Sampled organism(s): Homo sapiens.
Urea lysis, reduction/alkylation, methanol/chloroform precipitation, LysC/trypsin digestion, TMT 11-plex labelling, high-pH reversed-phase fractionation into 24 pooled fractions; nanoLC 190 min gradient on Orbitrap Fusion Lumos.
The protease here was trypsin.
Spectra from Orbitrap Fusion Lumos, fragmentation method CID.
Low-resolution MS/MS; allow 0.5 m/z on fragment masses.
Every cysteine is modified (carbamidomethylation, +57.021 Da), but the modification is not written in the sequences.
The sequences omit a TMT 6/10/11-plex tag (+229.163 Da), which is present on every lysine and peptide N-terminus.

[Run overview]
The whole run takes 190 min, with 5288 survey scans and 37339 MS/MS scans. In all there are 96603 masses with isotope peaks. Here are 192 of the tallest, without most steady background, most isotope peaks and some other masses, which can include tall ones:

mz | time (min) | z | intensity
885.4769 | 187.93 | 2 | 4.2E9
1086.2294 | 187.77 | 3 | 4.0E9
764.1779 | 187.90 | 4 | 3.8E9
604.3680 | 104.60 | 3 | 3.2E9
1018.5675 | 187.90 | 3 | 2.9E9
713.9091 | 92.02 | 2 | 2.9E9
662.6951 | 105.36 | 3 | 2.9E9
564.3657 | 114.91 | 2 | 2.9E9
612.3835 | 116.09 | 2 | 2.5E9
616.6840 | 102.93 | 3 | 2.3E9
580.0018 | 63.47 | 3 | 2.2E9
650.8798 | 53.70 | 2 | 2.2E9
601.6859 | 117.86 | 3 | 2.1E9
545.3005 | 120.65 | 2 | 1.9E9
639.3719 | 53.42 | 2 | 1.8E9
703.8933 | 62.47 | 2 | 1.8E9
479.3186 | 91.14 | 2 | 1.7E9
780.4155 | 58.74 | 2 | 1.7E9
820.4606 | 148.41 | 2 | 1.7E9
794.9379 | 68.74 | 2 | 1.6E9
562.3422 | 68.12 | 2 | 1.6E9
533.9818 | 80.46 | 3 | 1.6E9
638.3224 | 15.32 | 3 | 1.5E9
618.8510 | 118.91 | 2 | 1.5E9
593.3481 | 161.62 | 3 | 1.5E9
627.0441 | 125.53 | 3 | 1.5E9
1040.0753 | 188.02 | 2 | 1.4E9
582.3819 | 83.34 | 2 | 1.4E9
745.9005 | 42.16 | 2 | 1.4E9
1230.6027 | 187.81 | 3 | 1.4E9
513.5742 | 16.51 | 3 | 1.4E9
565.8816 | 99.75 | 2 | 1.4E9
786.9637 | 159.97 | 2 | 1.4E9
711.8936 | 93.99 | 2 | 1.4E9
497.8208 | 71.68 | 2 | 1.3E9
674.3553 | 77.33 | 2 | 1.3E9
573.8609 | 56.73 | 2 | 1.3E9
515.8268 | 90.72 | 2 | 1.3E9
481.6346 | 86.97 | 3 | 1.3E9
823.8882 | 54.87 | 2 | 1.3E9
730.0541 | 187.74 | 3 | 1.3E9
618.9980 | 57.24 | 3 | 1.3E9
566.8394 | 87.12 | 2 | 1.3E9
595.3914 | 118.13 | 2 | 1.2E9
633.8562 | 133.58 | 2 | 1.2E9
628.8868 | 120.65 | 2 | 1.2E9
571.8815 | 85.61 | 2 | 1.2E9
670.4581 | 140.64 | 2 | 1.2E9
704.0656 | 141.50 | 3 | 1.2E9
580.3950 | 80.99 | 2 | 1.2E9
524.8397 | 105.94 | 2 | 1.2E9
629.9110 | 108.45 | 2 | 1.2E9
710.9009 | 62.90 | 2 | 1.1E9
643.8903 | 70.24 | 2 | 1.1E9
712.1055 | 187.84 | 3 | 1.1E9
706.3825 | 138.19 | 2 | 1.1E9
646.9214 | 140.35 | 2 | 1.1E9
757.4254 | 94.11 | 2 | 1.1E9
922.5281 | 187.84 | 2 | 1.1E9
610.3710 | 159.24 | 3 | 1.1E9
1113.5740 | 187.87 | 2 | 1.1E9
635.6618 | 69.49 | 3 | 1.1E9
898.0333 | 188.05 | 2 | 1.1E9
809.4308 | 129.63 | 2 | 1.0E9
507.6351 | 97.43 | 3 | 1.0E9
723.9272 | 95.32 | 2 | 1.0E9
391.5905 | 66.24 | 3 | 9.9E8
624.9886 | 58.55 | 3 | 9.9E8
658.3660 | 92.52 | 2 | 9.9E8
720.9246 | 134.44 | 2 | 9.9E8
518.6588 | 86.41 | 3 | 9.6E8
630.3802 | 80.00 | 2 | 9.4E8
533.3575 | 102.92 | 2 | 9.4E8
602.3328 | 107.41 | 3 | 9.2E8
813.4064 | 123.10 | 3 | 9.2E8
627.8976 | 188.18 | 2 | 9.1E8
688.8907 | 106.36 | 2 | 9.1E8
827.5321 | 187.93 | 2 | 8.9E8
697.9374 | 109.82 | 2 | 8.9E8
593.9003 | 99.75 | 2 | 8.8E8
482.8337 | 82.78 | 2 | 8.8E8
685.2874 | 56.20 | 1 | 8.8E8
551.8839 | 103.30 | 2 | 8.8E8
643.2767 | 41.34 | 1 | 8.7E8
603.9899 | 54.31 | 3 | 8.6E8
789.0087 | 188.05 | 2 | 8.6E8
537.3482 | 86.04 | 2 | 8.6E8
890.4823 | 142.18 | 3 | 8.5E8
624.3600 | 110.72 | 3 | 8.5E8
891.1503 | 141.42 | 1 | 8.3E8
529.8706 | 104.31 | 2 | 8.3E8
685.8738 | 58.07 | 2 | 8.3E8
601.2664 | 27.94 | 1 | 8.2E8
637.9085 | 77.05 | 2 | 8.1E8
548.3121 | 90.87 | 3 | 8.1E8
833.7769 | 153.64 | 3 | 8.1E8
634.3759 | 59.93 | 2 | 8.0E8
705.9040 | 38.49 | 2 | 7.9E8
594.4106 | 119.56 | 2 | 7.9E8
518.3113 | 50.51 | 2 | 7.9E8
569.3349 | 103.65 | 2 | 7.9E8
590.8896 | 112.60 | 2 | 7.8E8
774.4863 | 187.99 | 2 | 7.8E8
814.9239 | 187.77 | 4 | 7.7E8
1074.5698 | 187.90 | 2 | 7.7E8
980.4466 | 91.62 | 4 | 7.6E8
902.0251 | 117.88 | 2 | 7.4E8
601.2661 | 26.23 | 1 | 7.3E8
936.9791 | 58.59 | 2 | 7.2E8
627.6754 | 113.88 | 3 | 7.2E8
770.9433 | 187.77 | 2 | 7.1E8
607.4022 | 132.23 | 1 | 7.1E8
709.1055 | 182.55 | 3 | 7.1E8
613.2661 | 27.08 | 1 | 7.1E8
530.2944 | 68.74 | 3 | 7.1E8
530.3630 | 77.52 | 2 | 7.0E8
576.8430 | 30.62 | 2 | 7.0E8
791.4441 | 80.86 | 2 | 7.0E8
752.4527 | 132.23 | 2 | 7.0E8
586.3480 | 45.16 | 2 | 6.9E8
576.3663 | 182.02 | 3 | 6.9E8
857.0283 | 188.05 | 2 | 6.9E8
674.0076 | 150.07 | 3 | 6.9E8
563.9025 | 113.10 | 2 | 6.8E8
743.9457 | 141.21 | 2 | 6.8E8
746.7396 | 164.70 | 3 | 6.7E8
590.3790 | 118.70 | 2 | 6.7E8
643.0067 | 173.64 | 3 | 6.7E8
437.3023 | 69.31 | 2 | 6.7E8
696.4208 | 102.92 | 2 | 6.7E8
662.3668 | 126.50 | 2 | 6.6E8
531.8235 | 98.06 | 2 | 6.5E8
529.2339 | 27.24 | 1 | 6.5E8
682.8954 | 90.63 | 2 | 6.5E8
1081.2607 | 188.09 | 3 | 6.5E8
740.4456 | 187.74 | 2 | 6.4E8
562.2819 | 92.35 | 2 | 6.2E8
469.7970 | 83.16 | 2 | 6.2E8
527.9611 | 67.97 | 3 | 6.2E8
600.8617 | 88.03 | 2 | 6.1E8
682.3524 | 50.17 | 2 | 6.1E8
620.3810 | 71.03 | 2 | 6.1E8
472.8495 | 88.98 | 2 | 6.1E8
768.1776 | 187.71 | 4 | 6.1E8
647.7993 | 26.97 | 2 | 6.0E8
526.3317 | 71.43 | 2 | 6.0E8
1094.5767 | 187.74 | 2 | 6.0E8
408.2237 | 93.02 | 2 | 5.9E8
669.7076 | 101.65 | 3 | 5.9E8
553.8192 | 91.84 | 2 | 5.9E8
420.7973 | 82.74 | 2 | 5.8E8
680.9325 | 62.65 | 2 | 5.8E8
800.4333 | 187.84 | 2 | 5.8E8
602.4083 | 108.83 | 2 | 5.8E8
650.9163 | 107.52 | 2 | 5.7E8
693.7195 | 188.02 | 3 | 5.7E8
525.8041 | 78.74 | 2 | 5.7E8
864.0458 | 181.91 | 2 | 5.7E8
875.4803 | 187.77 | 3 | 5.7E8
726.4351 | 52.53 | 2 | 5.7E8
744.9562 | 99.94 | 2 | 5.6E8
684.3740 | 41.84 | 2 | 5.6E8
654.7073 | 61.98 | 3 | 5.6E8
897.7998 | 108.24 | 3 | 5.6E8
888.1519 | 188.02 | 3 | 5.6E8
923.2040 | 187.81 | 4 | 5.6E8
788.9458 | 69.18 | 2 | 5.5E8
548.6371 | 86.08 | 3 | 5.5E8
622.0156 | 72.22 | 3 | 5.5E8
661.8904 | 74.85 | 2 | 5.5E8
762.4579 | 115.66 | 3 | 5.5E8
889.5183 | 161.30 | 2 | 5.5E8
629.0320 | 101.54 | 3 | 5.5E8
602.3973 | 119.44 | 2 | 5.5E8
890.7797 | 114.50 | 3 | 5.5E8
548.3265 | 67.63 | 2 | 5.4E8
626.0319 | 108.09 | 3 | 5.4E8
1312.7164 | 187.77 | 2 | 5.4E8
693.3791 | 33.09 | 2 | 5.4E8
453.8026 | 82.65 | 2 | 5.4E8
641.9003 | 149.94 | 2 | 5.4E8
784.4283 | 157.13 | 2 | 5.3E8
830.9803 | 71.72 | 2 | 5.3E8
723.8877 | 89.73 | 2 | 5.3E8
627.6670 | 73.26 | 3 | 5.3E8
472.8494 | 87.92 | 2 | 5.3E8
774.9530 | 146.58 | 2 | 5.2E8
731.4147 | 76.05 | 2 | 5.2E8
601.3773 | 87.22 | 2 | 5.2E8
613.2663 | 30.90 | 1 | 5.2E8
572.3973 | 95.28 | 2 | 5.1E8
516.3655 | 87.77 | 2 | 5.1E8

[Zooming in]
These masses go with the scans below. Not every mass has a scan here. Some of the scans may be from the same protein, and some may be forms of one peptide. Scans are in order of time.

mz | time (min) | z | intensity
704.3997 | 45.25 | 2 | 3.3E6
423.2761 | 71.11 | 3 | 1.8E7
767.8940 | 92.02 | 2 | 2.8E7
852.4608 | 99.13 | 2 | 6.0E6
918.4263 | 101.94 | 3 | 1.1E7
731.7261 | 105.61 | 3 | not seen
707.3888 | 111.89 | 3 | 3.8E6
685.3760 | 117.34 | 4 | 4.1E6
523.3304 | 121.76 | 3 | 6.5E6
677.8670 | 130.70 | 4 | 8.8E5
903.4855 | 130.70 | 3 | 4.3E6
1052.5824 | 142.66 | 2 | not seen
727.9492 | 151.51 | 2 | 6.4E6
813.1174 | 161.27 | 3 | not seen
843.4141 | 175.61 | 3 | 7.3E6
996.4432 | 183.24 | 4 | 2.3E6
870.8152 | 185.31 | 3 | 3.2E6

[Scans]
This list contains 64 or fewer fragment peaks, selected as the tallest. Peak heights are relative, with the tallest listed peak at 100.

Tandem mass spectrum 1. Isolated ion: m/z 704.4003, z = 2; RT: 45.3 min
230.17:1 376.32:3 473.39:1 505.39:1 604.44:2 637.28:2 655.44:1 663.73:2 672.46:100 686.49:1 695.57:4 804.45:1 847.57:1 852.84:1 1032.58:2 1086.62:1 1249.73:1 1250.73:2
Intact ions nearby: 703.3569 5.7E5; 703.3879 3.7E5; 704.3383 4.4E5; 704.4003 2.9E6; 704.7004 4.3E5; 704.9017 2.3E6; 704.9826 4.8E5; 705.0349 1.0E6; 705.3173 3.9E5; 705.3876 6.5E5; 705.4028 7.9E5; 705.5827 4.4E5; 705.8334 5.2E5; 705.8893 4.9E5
Matched peaks:
376.32 y1
505.39 y2
604.44 y3
804.45 b5
1032.58 b7
695.57 precursor-H2O++
Hits:
  AM(ox)LNEVEK, 0.90

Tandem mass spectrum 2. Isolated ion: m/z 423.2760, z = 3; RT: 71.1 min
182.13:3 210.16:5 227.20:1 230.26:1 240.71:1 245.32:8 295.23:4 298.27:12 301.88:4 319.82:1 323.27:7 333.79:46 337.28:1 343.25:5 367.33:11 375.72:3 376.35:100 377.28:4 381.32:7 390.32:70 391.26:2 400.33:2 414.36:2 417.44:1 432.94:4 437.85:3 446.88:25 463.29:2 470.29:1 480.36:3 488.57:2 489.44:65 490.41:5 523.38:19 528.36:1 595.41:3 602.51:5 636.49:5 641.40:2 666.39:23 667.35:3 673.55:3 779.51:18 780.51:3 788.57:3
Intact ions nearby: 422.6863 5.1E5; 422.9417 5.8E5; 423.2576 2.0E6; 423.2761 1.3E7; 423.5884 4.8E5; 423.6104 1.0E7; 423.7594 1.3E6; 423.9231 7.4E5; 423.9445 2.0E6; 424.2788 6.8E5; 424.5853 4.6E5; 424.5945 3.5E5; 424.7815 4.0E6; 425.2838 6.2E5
Matched peaks:
376.35 y1
489.44 y2
245.32 y2++
602.51 y3
301.88 y3++
673.55 y4
788.57 y5
367.33 b1
480.36 b2
595.41 b3
298.27 b3++
666.39 b4
333.79 b4++
779.51 b5
390.32 b5++
446.88 b6++
381.32 b5-H2O++
437.85 b6-H2O++
377.28 y1 iso1
490.41 y2 iso1
667.35 b4 iso1
780.51 b5 iso1
Hits:
  HLDALLK, 0.99

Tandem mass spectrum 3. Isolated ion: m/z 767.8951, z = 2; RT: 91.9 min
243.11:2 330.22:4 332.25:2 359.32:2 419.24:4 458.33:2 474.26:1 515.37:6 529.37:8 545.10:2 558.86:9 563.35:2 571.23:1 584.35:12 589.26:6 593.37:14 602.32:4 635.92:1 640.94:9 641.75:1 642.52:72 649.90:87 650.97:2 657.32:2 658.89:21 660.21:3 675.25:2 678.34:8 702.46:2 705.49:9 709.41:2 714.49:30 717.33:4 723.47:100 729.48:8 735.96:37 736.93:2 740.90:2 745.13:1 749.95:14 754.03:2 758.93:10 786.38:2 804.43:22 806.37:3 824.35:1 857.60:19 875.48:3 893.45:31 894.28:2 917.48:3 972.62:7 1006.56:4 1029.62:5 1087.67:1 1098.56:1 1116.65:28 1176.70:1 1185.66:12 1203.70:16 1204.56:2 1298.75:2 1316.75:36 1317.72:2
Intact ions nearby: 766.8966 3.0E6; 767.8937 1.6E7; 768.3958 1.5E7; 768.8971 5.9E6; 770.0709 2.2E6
Matched peaks:
332.25 y3
419.24 y4
678.34 y7
806.37 y8
893.45 y9
1006.56 y10
359.32 b1
529.37 b3
642.52 b4
729.48 b5
857.60 b6
972.62 b7
1029.62 b8
1116.65 b9
1203.70 b10
1316.75 b11
875.48 y9-H2O
1185.66 b10-H2O
1298.75 b11-H2O
758.93 precursor-H2O++
894.28 y9 iso1
1204.56 b10 iso1
1317.72 b11 iso1
Hits:
  EGLISQDGSSLEA, 0.99

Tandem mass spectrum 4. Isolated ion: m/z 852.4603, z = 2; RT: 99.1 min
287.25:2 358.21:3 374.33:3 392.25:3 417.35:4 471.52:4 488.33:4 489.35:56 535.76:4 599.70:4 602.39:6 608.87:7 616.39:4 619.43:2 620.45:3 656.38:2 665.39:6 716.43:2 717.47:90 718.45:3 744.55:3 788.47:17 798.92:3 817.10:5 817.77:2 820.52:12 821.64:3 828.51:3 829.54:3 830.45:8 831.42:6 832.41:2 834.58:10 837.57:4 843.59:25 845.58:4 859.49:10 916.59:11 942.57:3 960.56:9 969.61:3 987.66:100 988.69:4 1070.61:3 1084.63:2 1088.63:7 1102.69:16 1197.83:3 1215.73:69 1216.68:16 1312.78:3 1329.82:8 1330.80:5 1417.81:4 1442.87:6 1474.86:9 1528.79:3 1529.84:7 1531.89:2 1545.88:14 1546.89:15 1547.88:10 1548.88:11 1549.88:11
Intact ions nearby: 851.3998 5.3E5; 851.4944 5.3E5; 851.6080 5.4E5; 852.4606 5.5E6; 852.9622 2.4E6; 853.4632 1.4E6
Matched peaks:
488.33 y4
602.39 y5
717.47 y6
830.45 y7
616.39 y11++
987.66 b7
1102.69 b8
1329.82 b10
1442.87 b11
1529.84 b12
358.21 y3-NH3
744.55 b5-NH3
969.61 b7-H2O
1084.63 b8-H2O
1312.78 b10-NH3
619.43 a4
843.59 precursor-H2O++
718.45 y6 iso1
988.69 b7 iso1
1330.80 b10 iso1
Hits:
  ENSSNILDNLLSR, 0.99

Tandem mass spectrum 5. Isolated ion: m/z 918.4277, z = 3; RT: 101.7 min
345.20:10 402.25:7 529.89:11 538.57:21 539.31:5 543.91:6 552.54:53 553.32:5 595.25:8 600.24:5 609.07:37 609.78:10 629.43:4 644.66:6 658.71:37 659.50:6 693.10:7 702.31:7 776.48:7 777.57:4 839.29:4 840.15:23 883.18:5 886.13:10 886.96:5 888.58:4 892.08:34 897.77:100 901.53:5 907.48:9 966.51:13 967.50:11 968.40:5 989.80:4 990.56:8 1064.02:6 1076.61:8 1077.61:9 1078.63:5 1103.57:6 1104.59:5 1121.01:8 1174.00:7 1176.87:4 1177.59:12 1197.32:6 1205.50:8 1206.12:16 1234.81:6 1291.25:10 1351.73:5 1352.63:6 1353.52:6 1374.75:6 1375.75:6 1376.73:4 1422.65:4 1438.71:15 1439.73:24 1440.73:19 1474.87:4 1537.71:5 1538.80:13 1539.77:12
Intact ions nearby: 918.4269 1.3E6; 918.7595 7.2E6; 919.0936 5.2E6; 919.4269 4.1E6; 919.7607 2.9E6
Matched peaks:
402.25 y3
629.43 y5
1076.61 y8
1351.73 y10
1438.71 y11
1537.71 y12
1205.50 y20++
966.51 b7
1103.57 b8
552.54 b8++
609.07 b9++
658.71 b10++
989.80 b15++
Hits:
  NGETYN(deam)GHLVSCDNWM(ox)NINLR, 0.55
  N(deam)GETYNGHLVSCDNWM(ox)NINLR, 0.40

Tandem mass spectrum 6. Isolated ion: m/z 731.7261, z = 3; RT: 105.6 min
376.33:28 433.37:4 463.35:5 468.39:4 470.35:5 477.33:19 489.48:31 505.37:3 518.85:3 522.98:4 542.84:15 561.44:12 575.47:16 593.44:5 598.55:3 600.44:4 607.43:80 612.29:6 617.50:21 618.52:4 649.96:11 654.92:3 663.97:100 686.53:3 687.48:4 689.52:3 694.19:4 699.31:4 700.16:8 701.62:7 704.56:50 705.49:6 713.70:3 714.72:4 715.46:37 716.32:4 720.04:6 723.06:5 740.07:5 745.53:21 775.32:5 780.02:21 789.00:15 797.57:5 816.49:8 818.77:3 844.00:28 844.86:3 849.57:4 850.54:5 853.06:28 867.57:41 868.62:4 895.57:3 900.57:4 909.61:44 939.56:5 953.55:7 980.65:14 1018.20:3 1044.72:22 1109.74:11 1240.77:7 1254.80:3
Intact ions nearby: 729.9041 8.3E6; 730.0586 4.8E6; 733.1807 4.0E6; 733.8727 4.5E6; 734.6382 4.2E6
Matched peaks:
376.33 y1
489.48 y2
617.50 y3
704.56 y4
867.57 y5
980.65 y6
1109.74 y7
1240.77 y8
689.52 y9++
740.07 y10++
797.57 y11++
715.46 b4
816.49 b5
953.55 b6
477.33 b6++
542.84 b7++
607.43 b8++
663.97 b9++
745.53 b10++
853.06 b12++
909.61 b13++
686.53 y4-H2O
849.57 y5-H2O
850.54 y5-NH3
470.35 b2-NH3
780.02 b11-H2O++
844.00 b12-H2O++
618.52 y3 iso1
705.49 y4 iso1
716.32 b4 iso1
868.62 y5 iso1
Hits:
  EQLDTHMELYSQLK, 0.99

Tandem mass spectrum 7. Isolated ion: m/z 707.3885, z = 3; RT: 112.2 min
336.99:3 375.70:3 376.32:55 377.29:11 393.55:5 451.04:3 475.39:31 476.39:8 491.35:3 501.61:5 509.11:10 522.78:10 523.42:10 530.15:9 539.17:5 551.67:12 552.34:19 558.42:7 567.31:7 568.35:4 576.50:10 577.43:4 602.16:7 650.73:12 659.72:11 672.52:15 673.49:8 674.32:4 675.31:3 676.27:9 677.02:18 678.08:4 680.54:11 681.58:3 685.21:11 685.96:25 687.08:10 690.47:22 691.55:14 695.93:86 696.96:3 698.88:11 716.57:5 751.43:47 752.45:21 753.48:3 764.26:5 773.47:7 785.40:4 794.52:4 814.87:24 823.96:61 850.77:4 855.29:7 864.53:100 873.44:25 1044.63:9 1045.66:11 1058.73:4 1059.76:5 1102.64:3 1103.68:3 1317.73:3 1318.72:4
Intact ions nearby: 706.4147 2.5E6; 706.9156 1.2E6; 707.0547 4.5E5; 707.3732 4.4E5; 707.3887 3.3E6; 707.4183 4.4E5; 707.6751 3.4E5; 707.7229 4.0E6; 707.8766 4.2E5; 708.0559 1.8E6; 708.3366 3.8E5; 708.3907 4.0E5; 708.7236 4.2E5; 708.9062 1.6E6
Matched peaks:
376.32 y1
475.39 y2
576.50 y3
690.47 y4
751.43 b4
1044.63 b7
522.78 b7++
551.67 b8++
1317.73 b10
659.72 b10++
873.44 b14++
558.42 y3-H2O
672.52 y4-H2O
377.29 y1 iso1
476.39 y2 iso1
577.43 y3 iso1
752.45 b4 iso1
Hits:
  LCTM(ox)PPVGTDLNTVK, 0.99

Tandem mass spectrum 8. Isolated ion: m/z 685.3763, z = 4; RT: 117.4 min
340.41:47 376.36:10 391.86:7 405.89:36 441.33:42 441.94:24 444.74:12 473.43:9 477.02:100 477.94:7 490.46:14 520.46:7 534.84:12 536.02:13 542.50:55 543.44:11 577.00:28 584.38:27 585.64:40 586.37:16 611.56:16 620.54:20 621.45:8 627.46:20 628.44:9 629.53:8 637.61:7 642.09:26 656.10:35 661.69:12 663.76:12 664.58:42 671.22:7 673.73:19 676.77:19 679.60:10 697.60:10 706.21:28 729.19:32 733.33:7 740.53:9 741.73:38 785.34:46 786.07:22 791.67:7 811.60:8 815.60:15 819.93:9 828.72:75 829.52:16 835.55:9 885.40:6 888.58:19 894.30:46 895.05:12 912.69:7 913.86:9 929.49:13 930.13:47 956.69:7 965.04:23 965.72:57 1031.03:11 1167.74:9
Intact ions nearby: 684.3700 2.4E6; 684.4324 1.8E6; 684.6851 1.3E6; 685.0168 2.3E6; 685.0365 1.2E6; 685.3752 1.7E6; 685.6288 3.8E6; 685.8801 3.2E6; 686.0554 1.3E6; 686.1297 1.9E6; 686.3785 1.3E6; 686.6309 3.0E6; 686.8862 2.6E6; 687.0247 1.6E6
Matched peaks:
376.36 y1
490.46 y2
627.46 y3
740.53 y4
811.60 y5
912.69 y6
536.02 y8++
642.09 y10++
706.21 y11++
741.73 y12++
828.72 y14++
894.30 y15++
929.49 y16++
1031.03 y18++
679.60 b4
340.41 b4++
405.89 b5++
441.33 b6++
477.02 b7++
729.19 b12++
913.86 b16++
542.50 b3 or b8++
585.64 y9++ or b9++
785.34 b13++ or y13++
628.44 y3 iso1
Hits:
  ALQHMAAMSSAQIVSATAIHNK, 0.99

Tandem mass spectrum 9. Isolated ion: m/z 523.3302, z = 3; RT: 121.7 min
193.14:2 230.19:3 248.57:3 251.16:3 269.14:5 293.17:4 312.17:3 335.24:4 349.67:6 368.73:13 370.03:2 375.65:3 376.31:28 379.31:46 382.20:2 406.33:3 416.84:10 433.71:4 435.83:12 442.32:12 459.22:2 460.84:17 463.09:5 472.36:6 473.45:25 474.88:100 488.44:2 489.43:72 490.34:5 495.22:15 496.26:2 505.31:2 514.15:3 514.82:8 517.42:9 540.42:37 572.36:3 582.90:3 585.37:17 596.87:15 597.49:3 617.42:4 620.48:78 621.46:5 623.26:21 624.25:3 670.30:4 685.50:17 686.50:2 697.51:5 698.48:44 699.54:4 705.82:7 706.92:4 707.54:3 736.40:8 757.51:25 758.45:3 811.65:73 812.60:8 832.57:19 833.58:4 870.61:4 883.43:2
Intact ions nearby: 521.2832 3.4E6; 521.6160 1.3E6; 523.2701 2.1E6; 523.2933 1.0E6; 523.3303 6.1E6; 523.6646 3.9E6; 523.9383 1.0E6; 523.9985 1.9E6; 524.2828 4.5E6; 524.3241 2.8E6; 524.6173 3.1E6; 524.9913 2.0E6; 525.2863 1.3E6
Matched peaks:
376.31 y1
489.43 y2
620.48 y3
757.51 y4
379.31 y4++
870.61 y5
435.83 y5++
585.37 b3
698.48 b4
811.65 b5
406.33 b5++
474.88 b6++
540.42 b7++
596.87 b8++
517.42 precursor-H2O+++
490.34 y2 iso1
621.46 y3 iso1
699.54 b4 iso1
758.45 y4 iso1
812.60 b5 iso1
Hits:
  NQLIIHMLK, 0.99

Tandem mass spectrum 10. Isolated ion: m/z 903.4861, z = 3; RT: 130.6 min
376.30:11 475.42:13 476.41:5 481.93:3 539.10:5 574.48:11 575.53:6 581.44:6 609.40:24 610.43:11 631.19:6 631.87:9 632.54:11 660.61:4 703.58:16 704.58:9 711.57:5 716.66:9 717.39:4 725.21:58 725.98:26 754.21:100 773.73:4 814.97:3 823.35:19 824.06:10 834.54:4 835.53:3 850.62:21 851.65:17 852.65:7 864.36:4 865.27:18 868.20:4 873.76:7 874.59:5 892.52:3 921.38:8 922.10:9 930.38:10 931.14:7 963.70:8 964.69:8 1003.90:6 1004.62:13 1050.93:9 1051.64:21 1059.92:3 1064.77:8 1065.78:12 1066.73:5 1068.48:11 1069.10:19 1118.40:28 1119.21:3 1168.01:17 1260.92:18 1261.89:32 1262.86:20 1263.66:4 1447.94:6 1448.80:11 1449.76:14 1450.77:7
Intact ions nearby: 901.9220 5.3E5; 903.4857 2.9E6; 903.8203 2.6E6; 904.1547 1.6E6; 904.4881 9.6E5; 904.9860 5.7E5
Matched peaks:
376.30 y1
475.42 y2
574.48 y3
703.58 y4
850.62 y5
963.70 y6
1064.77 y7
1260.92 y9
631.19 y9++
1050.93 y17++
609.40 b4
834.54 b6
481.93 b7++
539.10 b8++
631.87 b10++
660.61 b11++
1448.80 b12
725.21 b12++
773.73 b13++
823.35 b14++
873.76 b15++
930.38 b16++
1003.90 b17++
1068.48 b18++
581.44 a4
865.27 y14-H2O++ or b15-NH3++
476.41 y2 iso1
575.53 y3 iso1
610.43 b4 iso1
704.58 y4 iso1
Hits:
  ANGHPQQNGEGEPVTLFEVVK, 0.99

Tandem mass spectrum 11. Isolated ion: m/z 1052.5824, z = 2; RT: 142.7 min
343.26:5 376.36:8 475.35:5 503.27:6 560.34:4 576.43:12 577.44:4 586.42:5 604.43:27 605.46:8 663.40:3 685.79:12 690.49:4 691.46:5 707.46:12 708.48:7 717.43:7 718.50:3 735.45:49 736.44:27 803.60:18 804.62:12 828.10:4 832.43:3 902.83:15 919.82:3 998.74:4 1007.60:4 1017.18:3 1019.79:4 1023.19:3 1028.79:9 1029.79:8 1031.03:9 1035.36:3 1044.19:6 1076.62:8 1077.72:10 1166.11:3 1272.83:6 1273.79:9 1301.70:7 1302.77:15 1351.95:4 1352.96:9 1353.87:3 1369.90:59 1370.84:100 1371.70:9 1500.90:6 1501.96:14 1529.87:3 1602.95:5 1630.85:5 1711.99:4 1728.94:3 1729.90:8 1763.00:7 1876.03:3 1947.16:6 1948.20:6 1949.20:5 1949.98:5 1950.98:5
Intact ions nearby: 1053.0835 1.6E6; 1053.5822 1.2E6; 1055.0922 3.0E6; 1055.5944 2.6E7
Compared with scan 7, the neutral mass is about 15.99 Da lighter. The peaks in common include that scan's y1 and y4. Moved by the same mass: that scan's b4 to 735.45, b7 to 1028.79, b10 to 1301.70.
Matched peaks:
376.36 y1
690.49 y4
803.60 y5
1019.79 y7
1076.62 y8
1272.83 y10
1369.90 y11
685.79 y11++
1500.90 y12
343.26 b1
503.27 b2
604.43 b3
735.45 b4
832.43 b5
1028.79 b7
1301.70 b10
1728.94 b14
1351.95 y11-H2O
586.42 b3-H2O
717.43 b4-H2O
1711.99 b14-NH3
707.46 a4
1273.79 a10
576.43 y3 or a3
605.46 b3 iso1
718.50 b4-H2O iso1
736.44 b4 iso1
804.62 y5 iso1
Hits:
  LCTMPPVGTDLNTVK, 0.99

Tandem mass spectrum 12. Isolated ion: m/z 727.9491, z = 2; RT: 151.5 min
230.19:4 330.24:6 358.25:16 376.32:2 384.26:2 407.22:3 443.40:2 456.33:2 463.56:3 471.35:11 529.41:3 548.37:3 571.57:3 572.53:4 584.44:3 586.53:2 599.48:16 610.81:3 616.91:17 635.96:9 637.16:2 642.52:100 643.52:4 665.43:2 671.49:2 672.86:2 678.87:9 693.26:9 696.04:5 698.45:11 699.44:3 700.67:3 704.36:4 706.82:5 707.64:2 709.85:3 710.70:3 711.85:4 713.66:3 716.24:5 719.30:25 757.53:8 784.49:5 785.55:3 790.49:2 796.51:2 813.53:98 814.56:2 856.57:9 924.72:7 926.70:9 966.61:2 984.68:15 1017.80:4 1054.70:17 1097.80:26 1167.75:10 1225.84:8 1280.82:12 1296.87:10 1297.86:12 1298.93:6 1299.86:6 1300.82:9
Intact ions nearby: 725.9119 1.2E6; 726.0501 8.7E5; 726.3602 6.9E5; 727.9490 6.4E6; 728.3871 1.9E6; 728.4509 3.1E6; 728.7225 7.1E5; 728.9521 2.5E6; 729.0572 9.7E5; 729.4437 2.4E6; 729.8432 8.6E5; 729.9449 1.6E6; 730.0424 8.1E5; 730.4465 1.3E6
Matched peaks:
529.41 y4
642.52 y5
757.53 y6
856.57 y7
984.68 y8
1097.80 y9
358.25 b1
471.35 b2
599.48 b3
698.45 b4
813.53 b5
926.70 b6
1054.70 b7
1167.75 b8
1280.82 b9
384.26 y3-NH3
966.61 y8-H2O
796.51 b5-NH3
330.24 a1
443.40 a2
571.57 a3
719.30 precursor-H2O++
643.52 y5 iso1
699.44 b4 iso1
814.56 b5 iso1
Hits:
  QLQVDLQILR, 0.99

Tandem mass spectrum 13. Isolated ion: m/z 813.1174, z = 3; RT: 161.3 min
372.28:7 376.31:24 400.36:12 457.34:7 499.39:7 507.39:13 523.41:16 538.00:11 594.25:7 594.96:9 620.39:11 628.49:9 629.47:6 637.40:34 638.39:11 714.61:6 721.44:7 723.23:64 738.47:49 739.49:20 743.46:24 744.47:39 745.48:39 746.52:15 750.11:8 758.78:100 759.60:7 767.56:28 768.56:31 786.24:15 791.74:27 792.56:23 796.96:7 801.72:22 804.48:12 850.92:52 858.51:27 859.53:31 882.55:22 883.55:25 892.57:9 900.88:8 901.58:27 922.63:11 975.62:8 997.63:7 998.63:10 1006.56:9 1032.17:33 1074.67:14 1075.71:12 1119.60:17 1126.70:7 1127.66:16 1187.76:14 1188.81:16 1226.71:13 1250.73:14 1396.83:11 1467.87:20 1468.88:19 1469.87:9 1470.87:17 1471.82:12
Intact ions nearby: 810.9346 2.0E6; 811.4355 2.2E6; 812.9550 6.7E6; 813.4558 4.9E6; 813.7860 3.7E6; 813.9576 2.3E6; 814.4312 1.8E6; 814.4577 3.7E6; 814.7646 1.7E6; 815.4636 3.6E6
Matched peaks:
376.31 y1
523.41 y2
637.40 y3
738.47 y4
922.63 y6
1250.73 y9
457.34 b2
744.47 b5
1074.67 b9
538.00 b9++
1187.76 b10
594.25 b10++
723.23 b12++
758.78 b13++
850.92 b15++
620.39 y3-NH3
721.44 y4-NH3
638.39 y3 iso1
739.49 y4 iso1
1075.71 b9 iso1
Hits:
  QVSSLSSGVIQEALATNM(ox)K, 0.99

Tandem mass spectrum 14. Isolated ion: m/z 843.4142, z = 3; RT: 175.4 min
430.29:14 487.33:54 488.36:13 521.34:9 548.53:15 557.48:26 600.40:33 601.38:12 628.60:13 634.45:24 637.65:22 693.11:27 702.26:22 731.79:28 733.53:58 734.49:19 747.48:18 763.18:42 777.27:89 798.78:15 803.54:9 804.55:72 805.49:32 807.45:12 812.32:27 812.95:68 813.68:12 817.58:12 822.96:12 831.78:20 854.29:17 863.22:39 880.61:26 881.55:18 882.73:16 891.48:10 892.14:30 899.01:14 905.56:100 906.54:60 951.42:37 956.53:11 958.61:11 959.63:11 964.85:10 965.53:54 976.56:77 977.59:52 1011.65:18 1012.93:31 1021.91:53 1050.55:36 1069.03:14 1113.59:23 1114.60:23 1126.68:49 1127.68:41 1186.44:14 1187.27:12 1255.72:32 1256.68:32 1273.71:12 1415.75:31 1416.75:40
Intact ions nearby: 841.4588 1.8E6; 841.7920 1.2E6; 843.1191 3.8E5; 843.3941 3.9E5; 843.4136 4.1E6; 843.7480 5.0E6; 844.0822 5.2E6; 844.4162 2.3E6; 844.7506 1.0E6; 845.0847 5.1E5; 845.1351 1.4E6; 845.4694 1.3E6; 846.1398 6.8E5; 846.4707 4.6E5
Matched peaks:
430.29 y4
487.33 y5
600.40 y6
747.48 y7
804.55 y8
905.56 y9
976.56 y10
1113.59 y11
557.48 y11++
1273.71 y12
637.65 y12++
702.26 y13++
521.34 b3
634.45 b4
733.53 b5
880.61 b6
1011.65 b7
1126.68 b8
1255.72 b9
1415.75 b10
777.27 b11++
812.32 b12++
863.22 b13++
891.48 b14++
1021.91 b16++
958.61 y10-H2O
548.53 y11-H2O++
803.54 b12-H2O++
628.60 y12-H2O++ or b9++
488.36 y5 iso1
601.38 y6 iso1
734.49 b5 iso1
805.49 y8 iso1
881.55 b6 iso1
906.54 y9 iso1
977.59 y10 iso1
1127.68 b8 iso1
Hits:
  YGALVFMDECHATGFLGPTGR, 0.99

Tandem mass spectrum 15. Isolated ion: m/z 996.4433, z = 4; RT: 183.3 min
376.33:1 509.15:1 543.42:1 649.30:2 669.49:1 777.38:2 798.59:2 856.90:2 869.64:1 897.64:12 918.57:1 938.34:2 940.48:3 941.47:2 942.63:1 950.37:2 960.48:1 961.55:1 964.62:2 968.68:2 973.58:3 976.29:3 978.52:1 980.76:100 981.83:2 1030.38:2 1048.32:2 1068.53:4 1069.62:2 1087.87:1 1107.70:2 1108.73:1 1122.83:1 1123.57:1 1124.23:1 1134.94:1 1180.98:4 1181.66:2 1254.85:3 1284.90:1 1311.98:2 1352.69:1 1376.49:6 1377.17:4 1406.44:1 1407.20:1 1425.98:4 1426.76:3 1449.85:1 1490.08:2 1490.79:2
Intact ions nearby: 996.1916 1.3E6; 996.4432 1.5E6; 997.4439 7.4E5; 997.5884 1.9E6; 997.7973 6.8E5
Matched peaks:
1180.98 b18++
1254.85 b19++
1311.98 b20++
1376.49 b21++
1425.98 b22++
Hits:
  LEITN(deam)CFPFPQHTEDDADFDEVQYQM(ox)EMMR, 0.40

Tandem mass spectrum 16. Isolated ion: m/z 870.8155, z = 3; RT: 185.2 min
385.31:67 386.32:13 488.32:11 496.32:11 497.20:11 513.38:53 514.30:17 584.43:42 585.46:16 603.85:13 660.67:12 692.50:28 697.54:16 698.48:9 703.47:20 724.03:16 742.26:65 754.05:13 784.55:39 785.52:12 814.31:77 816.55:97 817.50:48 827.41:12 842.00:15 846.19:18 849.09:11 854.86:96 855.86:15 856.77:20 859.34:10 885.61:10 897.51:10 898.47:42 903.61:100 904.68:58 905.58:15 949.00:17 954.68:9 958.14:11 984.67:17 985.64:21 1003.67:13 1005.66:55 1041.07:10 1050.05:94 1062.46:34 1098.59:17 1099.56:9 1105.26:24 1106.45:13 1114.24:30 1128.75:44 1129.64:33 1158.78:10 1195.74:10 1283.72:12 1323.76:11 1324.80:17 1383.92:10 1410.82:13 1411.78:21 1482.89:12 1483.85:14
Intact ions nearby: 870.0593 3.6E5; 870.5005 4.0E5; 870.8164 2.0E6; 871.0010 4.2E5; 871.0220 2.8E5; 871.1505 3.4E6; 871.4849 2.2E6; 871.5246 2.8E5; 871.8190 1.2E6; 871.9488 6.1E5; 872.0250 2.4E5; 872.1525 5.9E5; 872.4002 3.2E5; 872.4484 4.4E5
Matched peaks:
385.31 y3
513.38 y4
584.43 y5
697.54 y6
784.55 y7
897.51 y8
984.67 y9
1482.89 y14
742.26 y14++
854.86 y16++
898.47 y17++
954.68 y18++
703.47 b5
816.55 b6
903.61 b7
1128.75 b9
814.31 b14++
1050.05 b19++
496.32 y4-NH3
885.61 b7-H2O
386.32 y3 iso1
514.30 y4 iso1
585.46 y5 iso1
785.52 y7 iso1
817.50 b6 iso1
904.68 b7 iso1
1129.64 b9 iso1
Hits:
  SADSLLSPQPSSNLSLSLAQPLR, 0.99

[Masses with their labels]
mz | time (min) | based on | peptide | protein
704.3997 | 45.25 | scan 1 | AM(ox)LNEVEK | MACF1
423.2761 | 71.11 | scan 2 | HLDALLK | STAG1
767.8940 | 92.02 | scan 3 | EGLISQDGSSLEA | DPF2
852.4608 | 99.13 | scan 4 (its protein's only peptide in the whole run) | ENSSNILDNLLSR | NPR1 (rests on one peptide)
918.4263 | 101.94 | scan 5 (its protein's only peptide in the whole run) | NGETYN(deam)GHLVSCDNWM(ox)NINLR (site uncertain) | LSM4 (rests on one peptide)
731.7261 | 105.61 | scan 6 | EQLDTHMELYSQLK | MACF1
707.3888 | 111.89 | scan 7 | LCTM(ox)PPVGTDLNTVK | MACF1
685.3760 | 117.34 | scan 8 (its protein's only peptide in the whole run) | ALQHMAAMSSAQIVSATAIHNK | TEAD1 (rests on one peptide)
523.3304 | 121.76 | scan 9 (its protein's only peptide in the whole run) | NQLIIHMLK | ZDHHC13 (rests on one peptide)
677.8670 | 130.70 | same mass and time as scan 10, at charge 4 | ANGHPQQNGEGEPVTLFEVVK | STAG1
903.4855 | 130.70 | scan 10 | ANGHPQQNGEGEPVTLFEVVK | STAG1
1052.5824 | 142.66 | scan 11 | LCTMPPVGTDLNTVK | MACF1
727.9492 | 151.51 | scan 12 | QLQVDLQILR | MACF1
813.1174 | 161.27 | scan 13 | QVSSLSSGVIQEALATNM(ox)K | MACF1
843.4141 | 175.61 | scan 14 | YGALVFMDECHATGFLGPTGR | GCAT
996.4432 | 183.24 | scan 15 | LEITN(deam)CFPFPQHTEDDADFDEVQYQM(ox)EMMR (only a guess) | EIF3H, if the peptide is right
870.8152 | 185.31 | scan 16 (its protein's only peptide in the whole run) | SADSLLSPQPSSNLSLSLAQPLR | SYNE1 (rests on one peptide)

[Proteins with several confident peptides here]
- Scans 1, 6, 7, 11, 12 and 13: 5 peptides of Microtubule-actin cross-linking factor 1, isoforms 1/2/3/4/5 (MACF1, Q9UPN3). These scans cover residues 486-495, 4139-4157, 4952-4959, 6136-6150 and 6370-6383 of its 7388 residues.
- Scans 2 and 10: 2 peptides of Cohesin subunit SA-1 (STAG1, Q8WVM7). These scans cover residues 72-92 and 612-618 of its 1258 residues.